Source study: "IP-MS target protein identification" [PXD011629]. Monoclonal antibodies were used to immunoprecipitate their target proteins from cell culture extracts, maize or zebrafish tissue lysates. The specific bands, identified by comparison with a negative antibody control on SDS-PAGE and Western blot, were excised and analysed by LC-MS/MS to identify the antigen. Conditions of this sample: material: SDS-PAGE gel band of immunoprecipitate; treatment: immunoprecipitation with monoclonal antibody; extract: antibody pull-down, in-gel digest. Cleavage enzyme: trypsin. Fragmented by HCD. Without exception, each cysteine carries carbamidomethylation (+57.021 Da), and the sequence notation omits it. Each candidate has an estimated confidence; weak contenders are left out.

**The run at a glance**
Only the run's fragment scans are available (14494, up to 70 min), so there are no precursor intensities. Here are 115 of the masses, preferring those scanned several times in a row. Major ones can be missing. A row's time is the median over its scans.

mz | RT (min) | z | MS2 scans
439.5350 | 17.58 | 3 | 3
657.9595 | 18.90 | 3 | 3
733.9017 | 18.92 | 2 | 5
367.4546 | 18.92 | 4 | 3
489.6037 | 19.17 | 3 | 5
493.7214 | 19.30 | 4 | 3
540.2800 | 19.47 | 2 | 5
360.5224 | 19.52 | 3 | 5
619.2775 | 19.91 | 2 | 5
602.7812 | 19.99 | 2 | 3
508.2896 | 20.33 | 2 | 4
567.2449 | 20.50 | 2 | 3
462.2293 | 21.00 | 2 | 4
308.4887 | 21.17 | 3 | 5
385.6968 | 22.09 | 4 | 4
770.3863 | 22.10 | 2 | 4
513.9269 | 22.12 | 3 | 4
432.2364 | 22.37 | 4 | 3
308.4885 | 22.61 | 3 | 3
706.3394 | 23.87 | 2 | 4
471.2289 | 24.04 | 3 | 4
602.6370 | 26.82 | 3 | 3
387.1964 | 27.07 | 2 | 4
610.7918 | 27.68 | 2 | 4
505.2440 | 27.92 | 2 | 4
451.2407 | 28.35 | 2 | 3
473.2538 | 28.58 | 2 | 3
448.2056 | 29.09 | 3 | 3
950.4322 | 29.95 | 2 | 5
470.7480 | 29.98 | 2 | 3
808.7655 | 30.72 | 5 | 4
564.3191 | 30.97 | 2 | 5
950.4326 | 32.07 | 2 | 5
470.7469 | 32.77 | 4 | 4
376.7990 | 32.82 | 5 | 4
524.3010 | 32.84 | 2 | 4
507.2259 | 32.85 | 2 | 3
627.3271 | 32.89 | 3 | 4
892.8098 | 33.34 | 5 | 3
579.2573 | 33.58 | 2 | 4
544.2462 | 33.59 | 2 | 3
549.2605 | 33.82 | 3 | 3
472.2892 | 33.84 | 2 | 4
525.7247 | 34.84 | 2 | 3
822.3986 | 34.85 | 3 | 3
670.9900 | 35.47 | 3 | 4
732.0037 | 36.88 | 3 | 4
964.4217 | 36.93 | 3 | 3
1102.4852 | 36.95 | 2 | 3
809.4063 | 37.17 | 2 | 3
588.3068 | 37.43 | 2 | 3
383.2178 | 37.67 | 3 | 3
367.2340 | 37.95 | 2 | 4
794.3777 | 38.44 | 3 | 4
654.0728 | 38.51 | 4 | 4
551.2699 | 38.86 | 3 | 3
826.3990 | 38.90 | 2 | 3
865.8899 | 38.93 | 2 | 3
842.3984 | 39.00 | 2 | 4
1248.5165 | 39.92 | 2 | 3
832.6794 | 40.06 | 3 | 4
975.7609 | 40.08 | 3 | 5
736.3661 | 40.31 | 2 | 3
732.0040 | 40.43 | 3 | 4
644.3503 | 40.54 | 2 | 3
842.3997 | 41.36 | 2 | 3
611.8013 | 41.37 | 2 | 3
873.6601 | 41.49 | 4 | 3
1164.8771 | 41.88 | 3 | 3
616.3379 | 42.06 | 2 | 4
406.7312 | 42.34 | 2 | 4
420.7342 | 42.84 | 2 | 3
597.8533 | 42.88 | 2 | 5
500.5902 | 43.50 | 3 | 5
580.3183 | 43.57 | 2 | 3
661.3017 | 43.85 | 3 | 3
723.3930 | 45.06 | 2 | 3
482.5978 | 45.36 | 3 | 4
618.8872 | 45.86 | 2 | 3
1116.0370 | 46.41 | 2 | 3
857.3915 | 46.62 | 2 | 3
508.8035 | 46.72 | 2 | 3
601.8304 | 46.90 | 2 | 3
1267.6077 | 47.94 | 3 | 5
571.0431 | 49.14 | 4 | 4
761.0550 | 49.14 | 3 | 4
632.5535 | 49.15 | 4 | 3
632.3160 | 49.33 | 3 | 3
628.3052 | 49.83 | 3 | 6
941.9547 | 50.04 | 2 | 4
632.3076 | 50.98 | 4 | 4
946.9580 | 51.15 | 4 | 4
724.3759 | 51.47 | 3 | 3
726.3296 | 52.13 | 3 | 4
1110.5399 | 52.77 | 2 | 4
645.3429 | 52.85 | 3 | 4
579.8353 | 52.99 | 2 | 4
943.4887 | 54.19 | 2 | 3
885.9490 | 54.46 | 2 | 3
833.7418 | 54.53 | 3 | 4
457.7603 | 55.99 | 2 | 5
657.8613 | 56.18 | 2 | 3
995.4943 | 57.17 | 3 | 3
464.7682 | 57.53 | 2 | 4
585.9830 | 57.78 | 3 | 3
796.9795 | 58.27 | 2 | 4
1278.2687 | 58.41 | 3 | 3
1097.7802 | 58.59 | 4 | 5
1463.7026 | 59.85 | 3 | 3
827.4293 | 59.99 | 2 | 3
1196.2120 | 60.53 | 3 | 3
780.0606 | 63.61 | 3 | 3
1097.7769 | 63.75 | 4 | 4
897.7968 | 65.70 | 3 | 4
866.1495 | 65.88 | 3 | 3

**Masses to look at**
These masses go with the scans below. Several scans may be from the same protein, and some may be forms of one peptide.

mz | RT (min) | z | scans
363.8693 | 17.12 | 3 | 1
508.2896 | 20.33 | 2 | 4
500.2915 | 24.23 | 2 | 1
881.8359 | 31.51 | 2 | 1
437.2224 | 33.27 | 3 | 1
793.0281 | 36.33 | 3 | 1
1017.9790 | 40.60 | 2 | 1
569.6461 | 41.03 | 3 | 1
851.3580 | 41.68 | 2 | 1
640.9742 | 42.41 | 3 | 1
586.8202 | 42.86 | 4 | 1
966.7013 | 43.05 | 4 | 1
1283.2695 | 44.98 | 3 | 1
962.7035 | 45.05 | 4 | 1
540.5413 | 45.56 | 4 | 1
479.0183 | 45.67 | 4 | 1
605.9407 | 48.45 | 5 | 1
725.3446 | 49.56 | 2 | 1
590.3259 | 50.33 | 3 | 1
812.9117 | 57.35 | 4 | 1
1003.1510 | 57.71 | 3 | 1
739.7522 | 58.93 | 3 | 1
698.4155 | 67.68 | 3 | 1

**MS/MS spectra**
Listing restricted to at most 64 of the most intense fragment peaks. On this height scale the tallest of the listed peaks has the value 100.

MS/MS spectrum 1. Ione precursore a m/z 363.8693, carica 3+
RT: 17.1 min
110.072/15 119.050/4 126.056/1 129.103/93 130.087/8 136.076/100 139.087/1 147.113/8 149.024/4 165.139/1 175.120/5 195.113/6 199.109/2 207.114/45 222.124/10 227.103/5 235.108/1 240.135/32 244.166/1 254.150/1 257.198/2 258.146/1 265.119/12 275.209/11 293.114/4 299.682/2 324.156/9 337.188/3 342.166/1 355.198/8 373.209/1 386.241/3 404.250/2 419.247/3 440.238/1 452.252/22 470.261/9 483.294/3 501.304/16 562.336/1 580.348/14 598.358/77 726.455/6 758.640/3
Explained peaks:
129.10,y1-H2O+
130.09,y1-NH3+
136.08,imm. Y
147.11,y1+
195.11,internal PP
199.11,internal PE-CO
207.11,a2+
227.10,internal PE
235.11,b2+
240.14,internal EK-H2O
257.20,y2-H2O+
258.15,internal EK
265.12,internal YE-CO
275.21,y2+
293.11,internal YE
299.68,y5++
324.16,internal PPE
337.19,internal EKP-H2O
355.20,internal EKP
386.24,y3-H2O+
404.25,y3+
419.25,y7-H2O++
452.25,internal EKPP
483.29,y4-H2O+
501.30,y4+
580.35,y5-H2O+
598.36,y5+
726.46,y6+
Peptide matches: {"AYEKPPEKK": "99%"}

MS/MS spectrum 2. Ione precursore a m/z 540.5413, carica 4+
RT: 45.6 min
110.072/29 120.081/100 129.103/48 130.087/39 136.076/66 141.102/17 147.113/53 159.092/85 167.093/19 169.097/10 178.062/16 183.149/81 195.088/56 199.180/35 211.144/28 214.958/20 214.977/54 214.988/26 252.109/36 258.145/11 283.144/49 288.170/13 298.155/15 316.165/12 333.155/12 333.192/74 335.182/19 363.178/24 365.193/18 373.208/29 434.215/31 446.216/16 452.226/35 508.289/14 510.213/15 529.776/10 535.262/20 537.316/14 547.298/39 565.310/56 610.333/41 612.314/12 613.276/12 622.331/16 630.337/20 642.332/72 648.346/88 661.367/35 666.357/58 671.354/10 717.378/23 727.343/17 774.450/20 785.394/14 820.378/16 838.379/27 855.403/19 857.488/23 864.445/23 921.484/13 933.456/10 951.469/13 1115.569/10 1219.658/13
Explained peaks:
110.07,imm. H
129.10,y1-H2O+
130.09,y1-NH3+
141.10,internal PA-CO
147.11,y1+
159.09,imm. W
167.09,a2+
169.10,internal PA
183.15,internal PL-CO
195.09,b2+
211.14,internal PL
252.11,b3+
258.15,internal GLS
316.17,y2-NH3+
333.19,y2+
363.18,internal PAGH
365.19,b4+
434.22,b5-H2O+
452.23,b5+
510.21,internal PAGHM[+15.9949]
529.78,y9++
537.32,a6+
547.30,b6-H2O+
565.31,b6+
610.33,y12-CH4SO++
642.33,y12++
648.35,b7-H2O+
661.37,y6+
666.36,b7+
774.45,y7+
857.49,y8-CH4SO+
921.48,y8+
1115.57,y10+
1219.66,y12-CH4SO+
Peptide matches: {"GHGLSITPLPAGHM[+15.9949]IGGTIWK": "99%"}

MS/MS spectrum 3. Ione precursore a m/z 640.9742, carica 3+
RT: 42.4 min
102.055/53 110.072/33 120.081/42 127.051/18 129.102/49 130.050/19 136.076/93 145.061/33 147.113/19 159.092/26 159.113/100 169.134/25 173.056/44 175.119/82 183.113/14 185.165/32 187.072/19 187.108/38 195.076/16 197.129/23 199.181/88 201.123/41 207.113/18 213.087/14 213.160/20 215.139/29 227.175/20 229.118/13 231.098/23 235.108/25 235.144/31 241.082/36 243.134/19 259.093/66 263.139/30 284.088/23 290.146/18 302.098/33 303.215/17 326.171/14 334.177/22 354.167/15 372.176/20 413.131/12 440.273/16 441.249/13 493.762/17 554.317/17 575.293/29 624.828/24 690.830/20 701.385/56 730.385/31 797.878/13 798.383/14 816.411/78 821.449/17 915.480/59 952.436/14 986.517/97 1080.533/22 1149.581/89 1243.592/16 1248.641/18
Explained peaks:
102.06,imm. E
110.07,imm. H
120.08,imm. F
136.08,imm. Y
145.06,a2+
173.06,b2+
175.12,y1+
185.17,internal IV-CO
187.07,internal GE
207.11,internal YA-CO
213.16,internal IV
215.14,internal EI-CO
231.10,internal EE-CO
235.11,internal YA
235.14,internal VY-CO
241.08,internal EE-H2O
243.13,internal EI
259.09,internal EE
263.14,internal VY
284.09,b3-H2O+
302.10,b3+
303.22,y2+
334.18,internal VYA
354.17,internal EEI-H2O
372.18,internal EEI
413.13,b4-H2O+
440.27,y3+
493.76,y8++
554.32,y4+
575.29,y9++
624.83,y10++
701.39,y5+
816.41,y6+
915.48,y7+
986.52,y8+
1149.58,y9+
1248.64,y10+
Peptide matches: {"DGEEEIVYAVDFNHKR": "99%"}

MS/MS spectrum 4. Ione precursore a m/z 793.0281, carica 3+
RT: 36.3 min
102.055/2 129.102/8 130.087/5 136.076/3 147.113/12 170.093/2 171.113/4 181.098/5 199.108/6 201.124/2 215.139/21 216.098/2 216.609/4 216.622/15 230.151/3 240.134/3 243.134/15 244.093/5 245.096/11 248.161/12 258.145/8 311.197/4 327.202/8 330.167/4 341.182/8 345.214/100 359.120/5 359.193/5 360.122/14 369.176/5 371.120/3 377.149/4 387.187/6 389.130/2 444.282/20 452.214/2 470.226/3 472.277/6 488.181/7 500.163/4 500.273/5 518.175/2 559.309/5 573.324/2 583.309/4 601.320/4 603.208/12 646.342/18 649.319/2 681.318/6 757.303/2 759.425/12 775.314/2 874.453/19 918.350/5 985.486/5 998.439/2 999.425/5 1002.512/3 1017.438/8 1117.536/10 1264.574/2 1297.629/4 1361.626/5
Explained peaks:
102.06,imm. E
129.10,y1-H2O+
130.09,y1-NH3+
147.11,y1+
171.11,internal GL
181.10,internal PT-H2O
199.11,internal PT
201.12,internal LS
215.14,a2+
216.10,internal TN
230.15,y2-H2O+
240.13,internal SGL-H2O
243.13,b2+
244.09,internal DQ
245.10,internal PM[+15.9949]
248.16,y2+
258.15,internal SGL
327.20,y3-H2O+
330.17,b3+
345.21,y3+
359.12,internal DQD
359.19,a4+
360.12,internal PM[+15.9949]D
369.18,b4-H2O+
387.19,b4+
444.28,y4+
472.28,a5+
488.18,internal PM[+15.9949]DQ
500.27,b5+
559.31,y5+
573.32,a6+
583.31,b6-H2O+
601.32,b6+
603.21,internal PM[+15.9949]DQD
646.34,y6+
649.32,y12-CH4SO++
681.32,y12++
759.43,y7+
874.45,y8+
985.49,y9-NH3+
998.44,b10-H2O+
999.43,b10-NH3+
1002.51,y9+
1117.54,y10+
1264.57,y11+
1297.63,y12-CH4SO+
1361.63,y12+
Peptide matches: {"LESGLTNGDEPM[+15.9949]DQDLSDVPTK": "99%"}

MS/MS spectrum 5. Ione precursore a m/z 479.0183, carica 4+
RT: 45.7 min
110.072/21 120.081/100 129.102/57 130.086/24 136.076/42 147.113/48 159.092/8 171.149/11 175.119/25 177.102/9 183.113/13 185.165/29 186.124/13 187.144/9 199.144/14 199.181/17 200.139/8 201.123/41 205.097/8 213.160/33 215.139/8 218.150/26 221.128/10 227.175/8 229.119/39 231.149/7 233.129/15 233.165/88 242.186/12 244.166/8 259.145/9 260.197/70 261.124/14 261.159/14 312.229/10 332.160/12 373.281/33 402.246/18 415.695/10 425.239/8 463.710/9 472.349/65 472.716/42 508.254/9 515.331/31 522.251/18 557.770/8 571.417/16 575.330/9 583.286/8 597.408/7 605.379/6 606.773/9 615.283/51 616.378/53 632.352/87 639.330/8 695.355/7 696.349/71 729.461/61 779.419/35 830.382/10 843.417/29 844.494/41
Explained peaks:
110.07,imm. H
129.10,y1-H2O+
130.09,y1-NH3+
147.11,y1+
186.12,b2+
187.14,y3++
242.19,y2-H2O+
260.20,y2+
312.23,internal LVV
373.28,y3+
415.70,b8++
463.71,b9-H2O++
472.35,y4+
472.72,b9++
522.25,b10++
557.77,b11++
571.42,y5+
606.77,b12-NH3++
615.28,b12++
830.38,b8+
Peptide matches: {"KGTM[+15.9949]TTGHNVADLVVILK": "99%"}

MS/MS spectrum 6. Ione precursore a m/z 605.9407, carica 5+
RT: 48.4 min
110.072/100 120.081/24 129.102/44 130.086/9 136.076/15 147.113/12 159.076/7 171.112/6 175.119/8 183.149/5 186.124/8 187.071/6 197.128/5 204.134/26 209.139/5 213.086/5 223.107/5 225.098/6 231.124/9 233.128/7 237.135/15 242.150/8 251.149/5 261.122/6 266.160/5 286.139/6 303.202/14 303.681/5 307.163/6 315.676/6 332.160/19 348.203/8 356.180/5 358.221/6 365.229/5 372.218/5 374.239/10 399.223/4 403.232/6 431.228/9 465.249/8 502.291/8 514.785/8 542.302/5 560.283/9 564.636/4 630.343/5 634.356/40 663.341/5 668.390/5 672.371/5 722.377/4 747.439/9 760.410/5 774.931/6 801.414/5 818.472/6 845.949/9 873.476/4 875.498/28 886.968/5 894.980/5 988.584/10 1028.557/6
Explained peaks:
110.07,imm. H
129.10,y1-H2O+
130.09,y1-NH3+
136.08,imm. Y
147.11,y1+
159.08,internal DA-CO
171.11,internal AV
186.12,y2-H2O+
187.07,internal DA
204.13,y2+
209.14,internal HV-CO
213.09,internal PD
225.10,internal SH
233.13,internal PY-CO
237.14,internal HV
242.15,internal QI
251.15,internal LH
261.12,internal PY
266.16,b2+
286.14,internal DAV
303.20,y3+
307.16,b5-NH3++
315.68,b5++
332.16,internal PYA
348.20,b3-NH3+
365.23,b3+
372.22,b6++
374.24,y4+
399.22,internal IDAV
431.23,internal PYAV
465.25,b8++
502.29,b4+
514.79,b9++
560.28,internal PDPLH
630.34,b5+
634.36,y6+
668.39,y13++
747.44,y7+
760.41,b21+++
818.47,y8+
845.95,b15++
875.50,y9+
988.58,y10+
1028.56,b9+
Peptide matches: {"KHVHQIDAVLLSHPDPLHLGALPYAVGK": "99%"}

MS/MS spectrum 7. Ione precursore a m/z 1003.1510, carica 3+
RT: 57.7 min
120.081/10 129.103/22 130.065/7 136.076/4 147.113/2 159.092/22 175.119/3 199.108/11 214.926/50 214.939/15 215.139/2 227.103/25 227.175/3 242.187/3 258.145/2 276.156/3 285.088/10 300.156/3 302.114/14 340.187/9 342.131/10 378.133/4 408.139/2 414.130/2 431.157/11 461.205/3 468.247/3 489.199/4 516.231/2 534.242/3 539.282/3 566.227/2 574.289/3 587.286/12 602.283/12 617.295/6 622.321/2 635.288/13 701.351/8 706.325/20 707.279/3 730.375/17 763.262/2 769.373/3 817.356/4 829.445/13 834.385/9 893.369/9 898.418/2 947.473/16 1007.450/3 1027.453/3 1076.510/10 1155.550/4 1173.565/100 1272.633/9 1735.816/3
Explained peaks:
120.08,imm. F
129.10,y1-H2O+
136.08,imm. Y
147.11,y1+
159.09,imm. W
199.11,internal PE-CO
227.10,internal PE
227.18,internal II
242.19,internal IK
258.15,y2-H2O+
276.16,y2+
300.16,internal GEI
302.11,b2+
340.19,internal PEL
342.13,internal PED
408.14,internal DEY
431.16,b3+
468.25,internal PELQ
489.20,internal PEDF
516.23,y4-H2O+
534.24,y4+
539.28,internal PELQA
587.29,y10++
602.28,internal PEDFL
635.29,y5+
701.35,internal PEDFLV
706.33,y6+
817.36,y7-NH3+
834.39,y7+
893.37,b7+
947.47,y8+
1076.51,y9+
1155.55,y10-H2O+
1173.57,y10+
1272.63,y11+
1735.82,b14+
Peptide matches: {"WDEYGEIIKPEDFLVPELQATEEEK": "99%"}

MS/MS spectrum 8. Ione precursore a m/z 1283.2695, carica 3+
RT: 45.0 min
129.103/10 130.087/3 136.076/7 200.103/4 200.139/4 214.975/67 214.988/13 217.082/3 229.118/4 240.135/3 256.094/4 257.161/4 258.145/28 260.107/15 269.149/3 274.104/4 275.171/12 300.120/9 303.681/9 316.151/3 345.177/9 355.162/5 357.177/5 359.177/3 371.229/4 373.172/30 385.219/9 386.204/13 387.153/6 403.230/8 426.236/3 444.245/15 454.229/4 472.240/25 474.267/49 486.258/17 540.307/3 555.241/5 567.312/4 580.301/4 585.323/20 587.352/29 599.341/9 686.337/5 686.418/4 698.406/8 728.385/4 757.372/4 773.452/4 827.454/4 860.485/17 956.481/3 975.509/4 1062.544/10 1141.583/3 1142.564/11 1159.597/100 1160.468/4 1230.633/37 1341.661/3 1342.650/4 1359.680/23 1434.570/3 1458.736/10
Explained peaks:
129.10,y1-H2O+
130.09,y1-NH3+
200.10,internal AQ
217.08,internal DT
229.12,internal VE
256.09,internal DTG-H2O
257.16,y2-H2O+
258.15,y2-NH3+
260.11,internal MQ
274.10,internal DTG
275.17,y2+
300.12,internal PSD
316.15,b3+
345.18,a4+
355.16,b4-H2O+
357.18,internal QVE
359.18,internal MQV
371.23,internal ELK
373.17,b4+
385.22,y3-H2O+
386.20,y3-NH3+
387.15,internal PSDS
403.23,y3+
444.25,a5+
454.23,b5-H2O+
472.24,b5+
474.27,y4+
486.26,internal ELKD
567.31,b6-H2O+
580.30,y11++
585.32,b6+
587.35,y5+
686.42,y6+
698.41,b7+
773.45,y7+
827.45,b8+
860.49,y8+
975.51,y9+
1062.54,y10+
1141.58,y11-H2O+
1142.56,b11+
1159.60,y11+
1230.63,y12+
1341.66,y13-H2O+
1342.65,y13-NH3+
1359.68,y13+
1458.74,y14+
Peptide matches: {"VDTGVILEEGELKDDGEDSEMQVEAPSDSSVIAQQK": "99%"}

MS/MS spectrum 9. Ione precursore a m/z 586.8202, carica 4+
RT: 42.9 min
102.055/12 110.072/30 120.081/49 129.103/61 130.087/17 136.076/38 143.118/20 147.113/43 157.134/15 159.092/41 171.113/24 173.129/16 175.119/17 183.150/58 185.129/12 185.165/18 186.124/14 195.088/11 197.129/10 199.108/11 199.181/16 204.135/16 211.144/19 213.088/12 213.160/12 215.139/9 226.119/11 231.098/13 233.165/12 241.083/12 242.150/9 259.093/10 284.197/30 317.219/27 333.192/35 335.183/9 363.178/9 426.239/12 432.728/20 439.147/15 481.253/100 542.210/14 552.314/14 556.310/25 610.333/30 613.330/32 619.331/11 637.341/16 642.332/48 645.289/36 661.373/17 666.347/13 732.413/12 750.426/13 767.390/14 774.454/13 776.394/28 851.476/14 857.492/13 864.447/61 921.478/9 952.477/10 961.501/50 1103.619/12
Against scan 2, this peptide measures about 185.12 Da heavier. Shared peaks include that scan's y1+, y2+, y6+, y7+, y8+ and y12++. Shifted by that mass: scan 2's b5+ to 637.34 (b7+ here), b6+ to 750.43 (b8+ here), b7+ to 851.48 (b9+ here).
Explained peaks:
110.07,imm. H
129.10,y1-H2O+
130.09,y1-NH3+
147.11,y1+
159.09,imm. W
186.12,b2+
226.12,b3-NH3+
333.19,y2+
363.18,b4-NH3+
426.24,b9++
610.33,y12-CH4SO++
619.33,b7-H2O+
637.34,b7+
642.33,y12++
661.37,y6+
732.41,b8-H2O+
750.43,b8+
774.45,y7+
851.48,b9+
857.49,y8-CH4SO+
921.48,y8+
Peptide matches: {"GKGHGLSITPLPAGHM[+15.9949]IGGTIWK": "90%"}

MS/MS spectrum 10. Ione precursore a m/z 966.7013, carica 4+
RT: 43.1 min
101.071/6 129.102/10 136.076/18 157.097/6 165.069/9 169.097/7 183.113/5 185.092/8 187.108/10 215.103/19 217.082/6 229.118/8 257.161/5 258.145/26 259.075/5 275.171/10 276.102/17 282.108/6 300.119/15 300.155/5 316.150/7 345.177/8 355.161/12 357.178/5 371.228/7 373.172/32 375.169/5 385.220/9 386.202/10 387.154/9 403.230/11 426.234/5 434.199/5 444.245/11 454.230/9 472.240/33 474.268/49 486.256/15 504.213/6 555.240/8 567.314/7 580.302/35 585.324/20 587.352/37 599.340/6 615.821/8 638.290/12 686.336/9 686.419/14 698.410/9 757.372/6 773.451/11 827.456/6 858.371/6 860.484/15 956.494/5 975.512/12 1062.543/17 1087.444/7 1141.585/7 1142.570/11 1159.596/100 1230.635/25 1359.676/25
Against scan 8, this peptide measures about 15.99 Da heavier. The peaks in common include that scan's y7+, y8+, y9+, y10+, y11+, y11++, y12+ and y13+.
Explained peaks:
101.07,imm. Q
129.10,y1-H2O+
157.10,internal GV
169.10,internal AP
185.09,internal PS
187.11,a2+
215.10,b2+
217.08,internal DT
229.12,internal VE
257.16,y2-H2O+
258.15,y2-NH3+
275.17,y2+
276.10,internal M[+15.9949]Q
282.11,internal PSD-H2O
300.12,internal PSD
300.16,internal GEL
316.15,b3+
345.18,a4+
355.16,b4-H2O+
357.18,internal QVE
371.23,internal ELK
373.17,b4+
375.17,internal M[+15.9949]QV
385.22,y3-H2O+
386.20,y3-NH3+
387.15,internal PSDS
403.23,y3+
444.25,a5+
454.23,b5-H2O+
472.24,b5+
474.27,y4+
486.26,internal ELKD
504.21,internal EM[+15.9949]QV
567.31,b6-H2O+
580.30,y11++
585.32,b6+
587.35,y5+
615.82,y12++
686.42,y6+
698.41,b7+
773.45,y7+
827.46,b8+
860.48,y8+
956.49,b9+
975.51,y9+
1062.54,y10+
1141.59,y11-H2O+
1159.60,y11+
1230.64,y12+
1359.68,y13+
Peptide matches: {"VDTGVILEEGELKDDGEDSEM[+15.9949]QVEAPSDSSVIAQQK": "99%"}

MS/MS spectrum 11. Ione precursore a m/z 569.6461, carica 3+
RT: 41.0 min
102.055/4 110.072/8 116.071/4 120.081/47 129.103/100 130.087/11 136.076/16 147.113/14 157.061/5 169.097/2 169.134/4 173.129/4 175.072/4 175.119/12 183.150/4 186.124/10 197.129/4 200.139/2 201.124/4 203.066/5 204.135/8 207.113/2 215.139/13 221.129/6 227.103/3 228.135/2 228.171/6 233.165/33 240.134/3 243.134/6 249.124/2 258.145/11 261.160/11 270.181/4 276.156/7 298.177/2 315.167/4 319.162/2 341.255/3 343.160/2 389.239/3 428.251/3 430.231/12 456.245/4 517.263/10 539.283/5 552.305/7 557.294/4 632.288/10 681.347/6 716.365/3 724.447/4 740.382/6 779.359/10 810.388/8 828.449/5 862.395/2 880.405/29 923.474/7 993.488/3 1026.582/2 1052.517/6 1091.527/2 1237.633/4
Explained peaks:
102.06,imm. E
129.10,y1-H2O+
130.09,y1-NH3+
136.08,imm. Y
147.11,y1+
228.17,b2+
258.15,y2-H2O+
276.16,y2+
315.17,internal EGK
341.26,b3+
389.24,y3+
428.25,internal KLEG
552.31,y4+
681.35,y5+
740.38,y12++
810.39,y6+
923.47,y7+
1026.58,b9+
1052.52,y8+
1237.63,y10+
Peptide matches: {"VKLEGKELEEYLEK": "99%"}

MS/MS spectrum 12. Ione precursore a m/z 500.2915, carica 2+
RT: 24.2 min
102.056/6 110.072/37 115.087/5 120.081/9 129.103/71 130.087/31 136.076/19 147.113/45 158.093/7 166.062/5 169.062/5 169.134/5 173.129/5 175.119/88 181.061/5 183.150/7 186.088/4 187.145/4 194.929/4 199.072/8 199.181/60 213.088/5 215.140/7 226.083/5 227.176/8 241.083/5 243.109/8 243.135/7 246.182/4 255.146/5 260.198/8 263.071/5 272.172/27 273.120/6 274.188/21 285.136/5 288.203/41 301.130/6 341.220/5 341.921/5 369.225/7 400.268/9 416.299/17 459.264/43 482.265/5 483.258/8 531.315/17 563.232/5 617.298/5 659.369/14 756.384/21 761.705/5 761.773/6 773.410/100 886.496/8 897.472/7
Explained peaks:
158.09,y1-NH3+
175.12,y1+
199.18,a2+
227.18,b2+
243.11,internal NQ
255.15,y2-NH3+
272.17,y2+
341.22,b3+
400.27,y3+
659.37,y5+
756.38,y6-NH3+
773.41,y6+
886.50,y7+
Peptide matches: {"IINQMKPR": "99%"}

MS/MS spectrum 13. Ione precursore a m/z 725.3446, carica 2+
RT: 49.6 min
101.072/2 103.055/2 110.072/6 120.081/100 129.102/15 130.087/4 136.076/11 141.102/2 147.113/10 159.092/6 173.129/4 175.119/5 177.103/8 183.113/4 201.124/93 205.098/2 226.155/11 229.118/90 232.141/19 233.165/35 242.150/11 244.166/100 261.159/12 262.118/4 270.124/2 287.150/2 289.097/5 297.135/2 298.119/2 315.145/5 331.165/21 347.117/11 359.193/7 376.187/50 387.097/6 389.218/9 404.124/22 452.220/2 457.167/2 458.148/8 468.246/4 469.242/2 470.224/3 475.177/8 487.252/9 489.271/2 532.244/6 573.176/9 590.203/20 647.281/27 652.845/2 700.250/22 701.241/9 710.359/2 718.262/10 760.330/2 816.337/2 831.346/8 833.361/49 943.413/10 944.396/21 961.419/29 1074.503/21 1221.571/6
Explained peaks:
101.07,imm. Q
120.08,imm. F
129.10,y1-H2O+
130.09,y1-NH3+
147.11,y1+
159.09,imm. W
201.12,a2+
226.16,y2-H2O+
229.12,b2+
233.17,internal LF-CO
242.15,internal IQ
244.17,y2+
261.16,internal LF
287.15,internal QW-CO
289.10,internal CQ
315.15,internal QW
347.12,internal WC
359.19,y3+
376.19,b3+
389.22,internal FIQ
404.12,internal CQD
469.24,y4-H2O+
470.22,y4-NH3+
475.18,internal QWC
487.25,y4+
489.27,b4+
590.20,internal WCQD
647.28,y5+
816.34,y6-NH3+
833.36,y6+
943.41,y7-H2O+
944.40,y7-NH3+
961.42,y7+
1074.50,y8+
1221.57,y9+
Peptide matches: {"DLFIQWCQDPK": "99%"}

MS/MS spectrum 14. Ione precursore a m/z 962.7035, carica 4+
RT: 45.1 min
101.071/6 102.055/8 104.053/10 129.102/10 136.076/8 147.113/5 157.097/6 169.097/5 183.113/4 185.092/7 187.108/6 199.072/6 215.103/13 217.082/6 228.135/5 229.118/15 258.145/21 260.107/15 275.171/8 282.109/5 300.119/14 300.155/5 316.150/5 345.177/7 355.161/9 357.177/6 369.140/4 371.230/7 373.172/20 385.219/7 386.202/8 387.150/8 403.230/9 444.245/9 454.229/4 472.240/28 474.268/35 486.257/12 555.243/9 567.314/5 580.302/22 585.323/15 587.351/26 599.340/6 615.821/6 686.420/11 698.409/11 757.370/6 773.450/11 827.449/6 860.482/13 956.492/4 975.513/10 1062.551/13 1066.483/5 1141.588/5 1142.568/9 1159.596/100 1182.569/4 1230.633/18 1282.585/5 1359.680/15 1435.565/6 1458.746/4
The same neutral mass as scan 8, at another charge and at about the same time. Shared peaks include scan 8's y8+, y9+, y10+, y11+, y11++, y12+, y13+ and y14+.
Explained peaks:
101.07,imm. Q
102.06,imm. E
104.05,imm. M
129.10,y1-H2O+
147.11,y1+
157.10,internal GV
169.10,internal AP
185.09,internal PS
187.11,a2+
199.07,internal DT-H2O
215.10,b2+
217.08,internal DT
228.14,internal QV
229.12,internal VE
258.15,y2-NH3+
260.11,internal MQ
275.17,y2+
282.11,internal PSD-H2O
300.12,internal PSD
300.16,internal GEL
316.15,b3+
345.18,a4+
355.16,b4-H2O+
357.18,internal QVE
371.23,internal ELK
373.17,b4+
385.22,y3-H2O+
386.20,y3-NH3+
387.15,internal PSDS
403.23,y3+
444.25,a5+
454.23,b5-H2O+
472.24,b5+
474.27,y4+
486.26,internal ELKD
567.31,b6-H2O+
580.30,y11++
585.32,b6+
587.35,y5+
615.82,y12++
686.42,y6+
698.41,b7+
773.45,y7+
827.45,b8+
860.48,y8+
956.49,b9+
975.51,y9+
1062.55,y10+
1141.59,y11-H2O+
1142.57,b11+
1159.60,y11+
1230.63,y12+
1359.68,y13+
1458.75,y14+
Peptide matches: {"VDTGVILEEGELKDDGEDSEMQVEAPSDSSVIAQQK": "99%"}

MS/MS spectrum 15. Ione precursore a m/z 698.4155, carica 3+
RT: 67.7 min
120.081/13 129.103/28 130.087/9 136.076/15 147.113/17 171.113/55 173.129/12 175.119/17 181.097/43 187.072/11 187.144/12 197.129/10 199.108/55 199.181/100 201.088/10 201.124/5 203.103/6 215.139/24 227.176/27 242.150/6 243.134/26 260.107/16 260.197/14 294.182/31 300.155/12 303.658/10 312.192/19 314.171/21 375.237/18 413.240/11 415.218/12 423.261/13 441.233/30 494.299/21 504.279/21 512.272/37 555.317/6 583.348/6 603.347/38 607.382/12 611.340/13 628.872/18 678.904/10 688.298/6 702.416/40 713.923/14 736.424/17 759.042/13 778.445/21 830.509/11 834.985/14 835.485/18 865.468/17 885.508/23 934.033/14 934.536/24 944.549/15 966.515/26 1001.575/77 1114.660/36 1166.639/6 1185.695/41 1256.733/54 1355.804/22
Explained peaks:
171.11,internal AV
173.13,internal SL-CO
175.12,y1+
181.10,internal PT-H2O
187.14,internal TL-CO
197.13,internal TL-H2O
199.11,internal PT
199.18,a2+
201.09,internal EA
201.12,internal SL
215.14,internal TL
227.18,b2+
242.15,internal AVA
243.13,internal LE
294.18,internal LPT-H2O
312.19,internal LPT
314.17,internal LEA
375.24,y3+
413.24,internal LEAV
415.22,internal TLEA
441.23,internal PTLE
504.28,y4+
512.27,internal PTLEA
603.35,y5+
611.34,internal PTLEAV
628.87,y12++
702.42,y6+
713.92,y14++
778.45,y15++
830.51,y7+
834.99,y16++
835.49,y16++ iso1
885.51,y17++
934.03,y18++
934.54,y18++ iso1
944.55,y8+
1001.58,y9+
1114.66,y10+
1185.70,y11+
1256.73,y12+
1355.80,y13+
Peptide matches: {"ILPTLEAVAALGNKVVESLR": "99%"}
Probably co-isolated: ADLEMQIESLTEELAYLK, charge 3, m/z 699.35; its peaks: y1+ 147.11, b2+ 187.07, y2+ 260.20, b3+ 300.16, y3+ 423.26, y4+ 494.30, y5+ 607.38, b6+ 688.30, y6+ 736.42, y7+ 865.47, y8+ 966.52, y10+ 1166.64

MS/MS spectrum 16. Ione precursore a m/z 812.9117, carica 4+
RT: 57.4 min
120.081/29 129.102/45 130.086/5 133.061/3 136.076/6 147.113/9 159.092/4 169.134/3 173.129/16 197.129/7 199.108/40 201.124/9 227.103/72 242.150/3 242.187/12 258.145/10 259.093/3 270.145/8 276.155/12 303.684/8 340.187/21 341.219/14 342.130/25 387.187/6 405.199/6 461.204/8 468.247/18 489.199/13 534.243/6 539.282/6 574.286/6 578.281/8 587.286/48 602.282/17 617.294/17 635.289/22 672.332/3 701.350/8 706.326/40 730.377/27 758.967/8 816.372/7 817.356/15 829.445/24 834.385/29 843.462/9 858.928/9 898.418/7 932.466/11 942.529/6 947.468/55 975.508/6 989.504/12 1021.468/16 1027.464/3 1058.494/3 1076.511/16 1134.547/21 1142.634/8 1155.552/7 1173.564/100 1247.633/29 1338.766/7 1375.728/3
Compared with scan 7, the neutral mass is about 241.19 Da heavier. Recurring here: scan 7's y4+, y5+, y6+, y7+, y8+, y9+, y10+ and y10++. Shifted by that mass: that scan's b3+ to 672.33 (b5+ here), b7+ to 1134.55 (b9+ here).
Explained peaks:
120.08,imm. F
129.10,y1-H2O+
130.09,y1-NH3+
136.08,imm. Y
147.11,y1+
159.09,imm. W
169.13,internal VP-CO
197.13,internal VP
199.11,internal PE-CO
227.10,internal PE
242.15,internal LQ
242.19,b2+
258.15,y2-H2O+
259.09,internal EE
276.16,y2+
340.19,internal PEL
342.13,internal PED
387.19,y3-H2O+
405.20,y3+
468.25,internal PELQ
489.20,internal PEDF
534.24,y4+
539.28,internal PELQA
578.28,y10-H2O++
587.29,y10++
602.28,internal PEDFL
635.29,y5+
672.33,b5+
701.35,internal PEDFLV
706.33,y6+
816.37,y7-H2O+
817.36,y7-NH3+
834.39,y7+
858.93,b14++
932.47,b15++
947.47,y8+
1021.47,b8+
1058.49,y9-H2O+
1076.51,y9+
1134.55,b9+
1155.55,y10-H2O+
1173.56,y10+
1247.63,b10+
1375.73,b11+
Peptide matches: {"IKWDEYGEIIKPEDFLVPELQATEEEK": "99%"}

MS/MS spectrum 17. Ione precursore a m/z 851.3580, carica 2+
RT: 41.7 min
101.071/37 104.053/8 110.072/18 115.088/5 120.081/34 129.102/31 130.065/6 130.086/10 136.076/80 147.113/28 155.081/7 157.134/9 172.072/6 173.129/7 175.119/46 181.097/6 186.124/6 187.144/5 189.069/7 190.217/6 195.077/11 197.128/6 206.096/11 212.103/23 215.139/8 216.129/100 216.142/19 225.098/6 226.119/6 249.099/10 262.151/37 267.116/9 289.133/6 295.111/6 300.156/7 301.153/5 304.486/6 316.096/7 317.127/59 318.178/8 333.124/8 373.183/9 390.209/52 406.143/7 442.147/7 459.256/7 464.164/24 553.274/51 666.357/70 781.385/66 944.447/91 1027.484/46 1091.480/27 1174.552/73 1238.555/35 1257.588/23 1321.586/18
Explained peaks:
101.07,imm. Q
104.05,imm. M
120.08,imm. F
136.08,imm. Y
175.12,y1+
189.07,b2+
262.15,y2+
267.12,internal M[+15.9949]F-CO
289.13,a3+
295.11,internal M[+15.9949]F
317.13,b3+
333.12,internal GQM[+15.9949]
373.18,y3-NH3+
390.21,y3+
442.15,internal M[+15.9949]FM[+15.9949]
464.16,b4+
553.27,y4+
666.36,y5+
781.39,y6+
944.45,y7+
1027.48,y8-CH4SO+
1091.48,y8+
1174.55,y9-CH4SO+
1238.56,y9+
1321.59,y10-CH4SO+
Peptide matches: {"MGQM[+15.9949]FM[+15.9949]YDLYQSR": "95%"}

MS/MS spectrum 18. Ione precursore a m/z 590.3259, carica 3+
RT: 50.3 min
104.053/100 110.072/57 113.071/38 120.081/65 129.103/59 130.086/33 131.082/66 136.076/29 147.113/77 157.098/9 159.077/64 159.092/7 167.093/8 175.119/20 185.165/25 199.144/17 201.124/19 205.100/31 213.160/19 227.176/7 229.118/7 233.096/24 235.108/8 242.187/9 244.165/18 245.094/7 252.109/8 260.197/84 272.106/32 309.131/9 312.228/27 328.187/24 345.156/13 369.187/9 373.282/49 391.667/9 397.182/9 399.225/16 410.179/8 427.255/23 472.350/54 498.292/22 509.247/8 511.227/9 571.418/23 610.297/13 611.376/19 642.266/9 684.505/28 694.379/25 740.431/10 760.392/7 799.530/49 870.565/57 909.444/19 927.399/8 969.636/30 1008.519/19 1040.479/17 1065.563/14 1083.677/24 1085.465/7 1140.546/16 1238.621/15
Relative to scan 5, this peptide measures about 144.09 Da lighter. The peaks in common include that scan's y1+, y2+, y3+, y4+ and y5+.
Explained peaks:
104.05,imm. M
110.07,imm. H
129.10,y1-H2O+
130.09,y1-NH3+
131.08,a2+
147.11,y1+
159.08,b2+
185.17,internal LV-CO
199.14,internal VV
201.12,internal DL-CO
205.10,internal TM-CO
213.16,internal LV
227.18,internal IL
229.12,internal DL
233.10,internal TM
242.19,y2-H2O+
252.11,internal HN
260.20,y2+
272.11,b3-H2O+
309.13,internal GHN
312.23,internal LVV
328.19,internal DLV
373.28,y3+
391.67,b8-H2O++
397.18,internal TTGH
399.23,internal VADL
410.18,internal TGHN
427.26,internal DLVV
472.35,y4+
571.42,y5+
684.51,y6+
740.43,y14++
799.53,y7+
870.57,y8+
969.64,y9+
1083.68,y10+
1085.47,b11+
Peptide matches: {"GTMTTGHNVADLVVILK": "99%"}

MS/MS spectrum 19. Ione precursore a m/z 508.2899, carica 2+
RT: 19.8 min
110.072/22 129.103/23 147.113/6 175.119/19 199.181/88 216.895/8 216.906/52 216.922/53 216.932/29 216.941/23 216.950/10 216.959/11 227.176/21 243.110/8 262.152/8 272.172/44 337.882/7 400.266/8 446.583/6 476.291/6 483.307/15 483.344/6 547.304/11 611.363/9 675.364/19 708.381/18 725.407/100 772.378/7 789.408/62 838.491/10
Compared with scan 12, this peptide measures about 16.00 Da heavier. Recurring here: that scan's b2+, y1+, y2+ and y3+. Moved by the same mass: scan 12's y5+ to 675.36, y6+ to 789.41.
Explained peaks:
175.12,y1+
199.18,a2+
227.18,b2+
272.17,y2+
400.27,y3+
476.29,precursor-CH4SO++
483.31,y4-CH4SO+
547.30,y4+
611.36,y5-CH4SO+
675.36,y5+
725.41,y6-CH4SO+
772.38,y6-NH3+
789.41,y6+
838.49,y7-CH4SO+
Peptide matches: {"IINQM[+15.9949]KPR": "99%"}

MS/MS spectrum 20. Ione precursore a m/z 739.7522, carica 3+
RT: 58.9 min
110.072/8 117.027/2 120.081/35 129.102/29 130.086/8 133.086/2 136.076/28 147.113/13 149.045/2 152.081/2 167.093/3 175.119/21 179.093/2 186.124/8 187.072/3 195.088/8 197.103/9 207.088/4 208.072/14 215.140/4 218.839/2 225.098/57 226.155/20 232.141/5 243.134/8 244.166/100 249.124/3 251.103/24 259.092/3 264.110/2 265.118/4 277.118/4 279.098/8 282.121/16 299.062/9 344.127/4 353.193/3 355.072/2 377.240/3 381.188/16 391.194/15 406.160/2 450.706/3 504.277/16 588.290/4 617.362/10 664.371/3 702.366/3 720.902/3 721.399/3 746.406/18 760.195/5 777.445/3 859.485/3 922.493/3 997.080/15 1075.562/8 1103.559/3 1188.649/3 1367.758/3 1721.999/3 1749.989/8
Explained peaks:
110.07,imm. H
129.10,y1-H2O+
130.09,y1-NH3+
136.08,imm. Y
147.11,y1+
167.09,internal HG-CO
195.09,internal HG
197.10,a2+
207.09,b2-H2O+
225.10,b2+
226.16,y2-H2O+
244.17,y2+
264.11,b3-H2O+
282.12,b3+
353.19,a4+
381.19,b4+
664.37,b7+
720.90,b14++
721.40,b14++ iso1
777.45,y7+
922.49,b18-NH3++
997.08,y19++
Peptide matches: {"SHGVLGLYRGLSSLLYGSIPK": "90%"}

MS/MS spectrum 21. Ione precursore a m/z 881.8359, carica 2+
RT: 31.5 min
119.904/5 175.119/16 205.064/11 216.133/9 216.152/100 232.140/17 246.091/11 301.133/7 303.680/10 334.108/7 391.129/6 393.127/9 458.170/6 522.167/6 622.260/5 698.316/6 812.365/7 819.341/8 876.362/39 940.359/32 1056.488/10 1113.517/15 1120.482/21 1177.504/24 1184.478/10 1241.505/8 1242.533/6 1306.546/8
Explained peaks:
175.12,y1+
205.06,b2+
232.14,y2+
246.09,internal GGM
393.13,b4+
458.17,b5-CH4SO+
522.17,b5+
940.36,y9+
1184.48,y11+
1241.51,y12+
Peptide matches: {"M[+15.9949]GGMEGPFGGGM[+31.9898]ENMGR": "20%", "MGGM[+15.9949]EGPFGGGM[+31.9898]ENMGR": "15%", "something unlisted": "65%"}
Too few site-determining ions to place the modification firmly.

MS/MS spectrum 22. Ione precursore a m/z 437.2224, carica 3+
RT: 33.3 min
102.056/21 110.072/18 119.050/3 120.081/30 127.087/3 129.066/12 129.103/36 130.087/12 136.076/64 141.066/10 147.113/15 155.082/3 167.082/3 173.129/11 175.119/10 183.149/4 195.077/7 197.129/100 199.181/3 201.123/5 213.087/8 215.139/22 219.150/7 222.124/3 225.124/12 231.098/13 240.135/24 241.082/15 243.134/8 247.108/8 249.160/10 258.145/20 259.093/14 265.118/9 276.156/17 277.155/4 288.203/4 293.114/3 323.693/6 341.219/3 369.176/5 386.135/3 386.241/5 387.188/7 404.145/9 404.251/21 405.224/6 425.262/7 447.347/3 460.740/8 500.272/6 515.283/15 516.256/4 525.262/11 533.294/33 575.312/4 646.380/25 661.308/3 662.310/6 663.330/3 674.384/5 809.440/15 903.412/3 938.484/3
Explained peaks:
102.06,a1+
129.10,y1-H2O+
130.09,y1-NH3+
136.08,imm. Y
147.11,y1+
215.14,a2+
225.12,b2-H2O+
231.10,internal EE-CO
241.08,internal EE-H2O
243.13,b2+
249.16,internal YL-CO
258.15,y2-H2O+
259.09,internal EE
265.12,internal EY-CO
276.16,y2+
277.16,internal YL
293.11,internal EY
323.69,y5++
369.18,internal EKE-H2O
386.24,y3-H2O+
387.19,internal EKE
404.25,y3+
405.22,y6++
460.74,y7-H2O++
500.27,internal LEKE
515.28,y4-H2O+
525.26,y8-H2O++
533.29,y4+
646.38,y5+
809.44,y6+
938.48,y7+
Peptide matches: {"ELEEYLEKEK": "99%"}

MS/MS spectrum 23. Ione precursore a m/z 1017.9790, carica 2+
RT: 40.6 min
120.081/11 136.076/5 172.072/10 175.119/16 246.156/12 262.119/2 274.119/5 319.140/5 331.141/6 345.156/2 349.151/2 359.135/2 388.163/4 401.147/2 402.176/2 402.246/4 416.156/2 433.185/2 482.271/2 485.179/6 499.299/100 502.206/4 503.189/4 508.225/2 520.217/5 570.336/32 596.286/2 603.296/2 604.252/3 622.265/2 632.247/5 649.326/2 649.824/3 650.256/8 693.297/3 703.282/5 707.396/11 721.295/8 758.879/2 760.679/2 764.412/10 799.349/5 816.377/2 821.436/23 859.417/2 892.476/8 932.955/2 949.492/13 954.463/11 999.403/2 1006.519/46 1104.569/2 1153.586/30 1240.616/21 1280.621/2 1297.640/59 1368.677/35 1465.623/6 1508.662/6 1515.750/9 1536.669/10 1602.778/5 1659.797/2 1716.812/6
Explained peaks:
120.08,imm. F
172.07,b2+
175.12,y1+
246.16,y2+
262.12,internal NF
319.14,b3+
349.15,internal FGGS
359.14,b4-NH3+
402.25,y4+
416.16,b5-NH3+
433.19,b5+
482.27,y5-NH3+
499.30,y5+
502.21,b6-H2O+
503.19,b6-NH3+
520.22,b6+
570.34,y6+
649.33,y15++
649.82,y15++ iso1
650.26,b7-NH3+
707.40,y7+
721.30,b8-NH3+
764.41,y8+
821.44,y9+
892.48,y10+
949.49,y11+
1006.52,y12+
1153.59,y13+
1240.62,y14+
1280.62,y15-NH3+
1297.64,y15+
1368.68,y16+
1465.62,b17+
1508.66,a18+
1515.75,y17+
1536.67,b18+
1602.78,y18+
1659.80,y19+
1716.81,y20+
Peptide matches: {"GNFGGSFAGSFGGAGGHAPGVAR": "99%"}

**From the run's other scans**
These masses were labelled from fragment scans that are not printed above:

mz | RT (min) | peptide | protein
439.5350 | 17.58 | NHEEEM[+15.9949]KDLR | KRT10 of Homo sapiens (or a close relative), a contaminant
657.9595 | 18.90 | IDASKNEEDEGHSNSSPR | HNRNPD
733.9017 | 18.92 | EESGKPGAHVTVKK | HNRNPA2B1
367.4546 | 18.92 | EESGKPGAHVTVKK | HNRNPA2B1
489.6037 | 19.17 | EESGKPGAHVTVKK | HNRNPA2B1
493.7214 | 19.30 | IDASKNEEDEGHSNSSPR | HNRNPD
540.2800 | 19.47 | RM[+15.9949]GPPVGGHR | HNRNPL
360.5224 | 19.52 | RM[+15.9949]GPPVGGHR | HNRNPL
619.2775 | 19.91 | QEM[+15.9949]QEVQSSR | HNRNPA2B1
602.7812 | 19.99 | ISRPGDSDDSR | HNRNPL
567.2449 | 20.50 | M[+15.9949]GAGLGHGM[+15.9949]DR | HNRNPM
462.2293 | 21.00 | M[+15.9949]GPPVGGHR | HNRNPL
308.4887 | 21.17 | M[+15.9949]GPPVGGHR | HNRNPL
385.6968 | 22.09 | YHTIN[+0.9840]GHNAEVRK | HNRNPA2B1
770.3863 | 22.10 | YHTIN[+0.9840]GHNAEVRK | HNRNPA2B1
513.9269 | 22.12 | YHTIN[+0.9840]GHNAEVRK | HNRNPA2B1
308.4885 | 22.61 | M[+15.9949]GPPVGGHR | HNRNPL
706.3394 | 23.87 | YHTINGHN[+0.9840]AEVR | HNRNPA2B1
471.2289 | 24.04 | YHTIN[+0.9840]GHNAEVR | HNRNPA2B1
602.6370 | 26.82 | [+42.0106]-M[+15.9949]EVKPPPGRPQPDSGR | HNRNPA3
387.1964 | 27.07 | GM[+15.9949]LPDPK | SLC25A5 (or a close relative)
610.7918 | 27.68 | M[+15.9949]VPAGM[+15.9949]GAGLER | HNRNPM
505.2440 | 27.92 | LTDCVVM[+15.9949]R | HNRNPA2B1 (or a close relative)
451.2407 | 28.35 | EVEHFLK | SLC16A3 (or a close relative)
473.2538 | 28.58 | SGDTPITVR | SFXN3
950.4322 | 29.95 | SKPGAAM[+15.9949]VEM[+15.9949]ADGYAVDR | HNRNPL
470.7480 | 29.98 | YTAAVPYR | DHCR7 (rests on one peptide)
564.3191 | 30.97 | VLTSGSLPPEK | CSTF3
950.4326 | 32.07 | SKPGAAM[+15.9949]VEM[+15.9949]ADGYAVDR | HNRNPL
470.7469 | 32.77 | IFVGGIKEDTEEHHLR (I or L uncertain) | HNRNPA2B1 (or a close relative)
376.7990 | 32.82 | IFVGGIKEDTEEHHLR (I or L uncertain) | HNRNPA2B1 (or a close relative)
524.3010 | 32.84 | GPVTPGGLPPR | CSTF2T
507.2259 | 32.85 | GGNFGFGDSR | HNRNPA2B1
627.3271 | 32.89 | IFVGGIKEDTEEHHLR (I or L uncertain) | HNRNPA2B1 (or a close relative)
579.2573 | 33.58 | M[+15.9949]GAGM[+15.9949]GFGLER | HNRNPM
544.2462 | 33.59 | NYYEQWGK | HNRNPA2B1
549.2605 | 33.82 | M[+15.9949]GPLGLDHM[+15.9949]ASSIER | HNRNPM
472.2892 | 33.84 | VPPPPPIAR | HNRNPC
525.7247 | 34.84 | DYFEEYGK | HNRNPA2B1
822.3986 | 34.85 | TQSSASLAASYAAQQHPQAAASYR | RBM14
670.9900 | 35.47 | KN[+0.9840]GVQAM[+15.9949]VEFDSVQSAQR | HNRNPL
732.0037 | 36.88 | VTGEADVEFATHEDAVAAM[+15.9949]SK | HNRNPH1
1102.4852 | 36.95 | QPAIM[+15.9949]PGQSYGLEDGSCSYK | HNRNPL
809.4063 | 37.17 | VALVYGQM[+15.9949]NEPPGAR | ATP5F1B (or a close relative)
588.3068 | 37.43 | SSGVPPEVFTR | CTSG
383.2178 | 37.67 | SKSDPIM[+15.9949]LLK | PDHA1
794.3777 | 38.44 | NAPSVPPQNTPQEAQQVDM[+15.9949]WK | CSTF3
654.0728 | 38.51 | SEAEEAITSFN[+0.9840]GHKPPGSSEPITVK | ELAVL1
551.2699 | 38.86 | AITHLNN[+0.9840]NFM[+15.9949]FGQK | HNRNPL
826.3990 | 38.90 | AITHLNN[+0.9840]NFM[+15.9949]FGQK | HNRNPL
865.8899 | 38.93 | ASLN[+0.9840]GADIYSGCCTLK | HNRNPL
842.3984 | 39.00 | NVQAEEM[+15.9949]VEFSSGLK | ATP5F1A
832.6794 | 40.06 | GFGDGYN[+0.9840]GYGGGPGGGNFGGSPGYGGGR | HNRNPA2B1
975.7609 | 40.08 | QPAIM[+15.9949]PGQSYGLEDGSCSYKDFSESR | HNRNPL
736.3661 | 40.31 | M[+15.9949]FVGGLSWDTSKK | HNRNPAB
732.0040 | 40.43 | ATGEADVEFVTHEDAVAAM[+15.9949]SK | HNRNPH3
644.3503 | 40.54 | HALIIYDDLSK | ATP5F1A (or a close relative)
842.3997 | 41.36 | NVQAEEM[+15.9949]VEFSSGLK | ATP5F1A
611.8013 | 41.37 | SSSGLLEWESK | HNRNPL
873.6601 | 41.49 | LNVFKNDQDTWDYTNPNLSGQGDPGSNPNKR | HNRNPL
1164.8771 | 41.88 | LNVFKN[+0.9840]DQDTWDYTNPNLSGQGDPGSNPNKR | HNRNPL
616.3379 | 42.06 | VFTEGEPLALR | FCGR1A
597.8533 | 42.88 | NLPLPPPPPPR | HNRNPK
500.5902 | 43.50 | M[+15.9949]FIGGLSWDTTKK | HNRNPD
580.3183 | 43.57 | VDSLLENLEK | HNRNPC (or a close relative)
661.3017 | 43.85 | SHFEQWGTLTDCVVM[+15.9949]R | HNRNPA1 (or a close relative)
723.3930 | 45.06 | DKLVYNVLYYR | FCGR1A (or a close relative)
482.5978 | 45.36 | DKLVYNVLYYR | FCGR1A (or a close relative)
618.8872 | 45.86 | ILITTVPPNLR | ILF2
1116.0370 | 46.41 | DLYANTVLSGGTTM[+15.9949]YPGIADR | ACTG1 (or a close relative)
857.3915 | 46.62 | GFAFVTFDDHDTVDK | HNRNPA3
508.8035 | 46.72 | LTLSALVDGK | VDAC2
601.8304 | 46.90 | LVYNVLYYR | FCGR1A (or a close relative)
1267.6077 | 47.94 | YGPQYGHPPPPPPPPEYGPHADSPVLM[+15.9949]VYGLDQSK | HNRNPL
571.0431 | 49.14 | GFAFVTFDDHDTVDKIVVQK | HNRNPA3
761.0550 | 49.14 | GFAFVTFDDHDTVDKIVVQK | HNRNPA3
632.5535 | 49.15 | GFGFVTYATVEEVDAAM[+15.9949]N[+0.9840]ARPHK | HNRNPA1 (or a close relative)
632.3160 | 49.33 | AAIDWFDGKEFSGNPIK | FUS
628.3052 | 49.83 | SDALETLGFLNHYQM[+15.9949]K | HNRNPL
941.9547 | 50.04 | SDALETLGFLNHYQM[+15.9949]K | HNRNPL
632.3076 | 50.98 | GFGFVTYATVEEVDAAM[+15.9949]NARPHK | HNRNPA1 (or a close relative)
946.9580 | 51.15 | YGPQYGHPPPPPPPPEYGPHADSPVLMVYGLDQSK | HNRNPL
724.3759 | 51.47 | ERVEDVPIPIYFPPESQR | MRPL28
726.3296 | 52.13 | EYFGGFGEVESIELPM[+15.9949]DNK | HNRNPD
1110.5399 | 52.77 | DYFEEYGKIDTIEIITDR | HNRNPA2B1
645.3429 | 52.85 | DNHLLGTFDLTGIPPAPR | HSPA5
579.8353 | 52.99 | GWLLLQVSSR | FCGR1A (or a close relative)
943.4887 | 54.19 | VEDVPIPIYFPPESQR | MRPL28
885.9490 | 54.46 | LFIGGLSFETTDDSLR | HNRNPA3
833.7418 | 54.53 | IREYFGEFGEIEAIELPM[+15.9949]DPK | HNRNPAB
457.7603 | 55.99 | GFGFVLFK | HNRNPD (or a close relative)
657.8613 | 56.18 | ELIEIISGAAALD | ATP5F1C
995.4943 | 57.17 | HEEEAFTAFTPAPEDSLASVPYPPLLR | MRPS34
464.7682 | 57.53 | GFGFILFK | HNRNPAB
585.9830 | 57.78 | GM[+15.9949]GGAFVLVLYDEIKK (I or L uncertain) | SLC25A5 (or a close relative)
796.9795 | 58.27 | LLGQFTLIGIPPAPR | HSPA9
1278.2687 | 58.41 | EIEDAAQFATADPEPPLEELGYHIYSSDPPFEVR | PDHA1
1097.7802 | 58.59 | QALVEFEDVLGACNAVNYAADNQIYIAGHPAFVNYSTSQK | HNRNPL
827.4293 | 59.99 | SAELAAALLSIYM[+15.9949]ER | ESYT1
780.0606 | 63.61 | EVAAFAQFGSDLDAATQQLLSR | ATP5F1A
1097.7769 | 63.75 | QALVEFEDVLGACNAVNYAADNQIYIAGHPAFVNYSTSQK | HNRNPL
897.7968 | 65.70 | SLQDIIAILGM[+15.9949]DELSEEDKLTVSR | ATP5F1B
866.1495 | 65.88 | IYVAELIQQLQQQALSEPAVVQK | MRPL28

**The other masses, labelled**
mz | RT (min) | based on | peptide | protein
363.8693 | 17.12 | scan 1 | AYEKPPEKK | ILF2
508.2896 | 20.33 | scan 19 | IINQM[+15.9949]KPR | CPSF2
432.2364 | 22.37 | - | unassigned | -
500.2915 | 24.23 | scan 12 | IINQMKPR | CPSF2
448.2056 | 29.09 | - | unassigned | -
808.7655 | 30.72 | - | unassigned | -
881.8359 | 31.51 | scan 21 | M[+15.9949]GGMEGPFGGGM[+31.9898]ENMGR (only a guess) | HNRNPM, if the peptide is right
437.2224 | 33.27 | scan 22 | ELEEYLEKEK | CPSF2
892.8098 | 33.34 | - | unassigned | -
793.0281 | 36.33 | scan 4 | LESGLTNGDEPM[+15.9949]DQDLSDVPTK | CPSF2
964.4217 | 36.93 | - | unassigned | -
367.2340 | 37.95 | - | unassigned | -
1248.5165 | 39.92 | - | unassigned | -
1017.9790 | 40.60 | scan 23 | GNFGGSFAGSFGGAGGHAPGVAR | HNRNPM
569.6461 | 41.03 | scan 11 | VKLEGKELEEYLEK | CPSF2
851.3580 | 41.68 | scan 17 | MGQM[+15.9949]FM[+15.9949]YDLYQSR | CPSF2
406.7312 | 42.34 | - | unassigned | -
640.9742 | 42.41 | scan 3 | DGEEEIVYAVDFNHKR | CPSF2
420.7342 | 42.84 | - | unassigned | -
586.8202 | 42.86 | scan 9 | GKGHGLSITPLPAGHM[+15.9949]IGGTIWK | CPSF2
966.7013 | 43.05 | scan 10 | VDTGVILEEGELKDDGEDSEM[+15.9949]QVEAPSDSSVIAQQK | CPSF2
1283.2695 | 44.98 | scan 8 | VDTGVILEEGELKDDGEDSEMQVEAPSDSSVIAQQK | CPSF2
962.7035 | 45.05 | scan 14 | VDTGVILEEGELKDDGEDSEMQVEAPSDSSVIAQQK | CPSF2
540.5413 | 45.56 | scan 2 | GHGLSITPLPAGHM[+15.9949]IGGTIWK | CPSF2
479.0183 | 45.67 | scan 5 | KGTM[+15.9949]TTGHNVADLVVILK | ILF2
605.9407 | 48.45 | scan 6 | KHVHQIDAVLLSHPDPLHLGALPYAVGK | CPSF2
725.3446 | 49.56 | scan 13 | DLFIQWCQDPK | CPSF2
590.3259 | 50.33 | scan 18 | GTMTTGHNVADLVVILK | ILF2
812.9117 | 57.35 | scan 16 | IKWDEYGEIIKPEDFLVPELQATEEEK | CPSF2
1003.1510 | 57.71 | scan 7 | WDEYGEIIKPEDFLVPELQATEEEK | CPSF2
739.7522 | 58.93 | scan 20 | SHGVLGLYRGLSSLLYGSIPK | SLC25A1
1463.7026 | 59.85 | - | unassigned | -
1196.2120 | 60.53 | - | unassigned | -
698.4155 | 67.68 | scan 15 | ILPTLEAVAALGNKVVESLR | ILF2

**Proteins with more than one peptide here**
- Scans 1, 5, 15 and 18: 4 peptides of Interleukin enhancer-binding factor 2 (ILF2, Q12905, Homo sapiens). These scans cover residues 110-147 and 357-365 of its 390 residues.
- Scans 2, 3, 4, 6, 7, 8, 9, 10, 11, 12, 13, 14, 16, 17, 19 and 22: 13 peptides of Cleavage and polyadenylation specificity factor subunit 2 (CPSF2, Q9P2I0, Homo sapiens). These scans cover residues 50-77, 93-105, 139-161, 165-180, 340-350, 385-400, 471-497, 500-521, 552-559 and 642-677 of its 782 residues.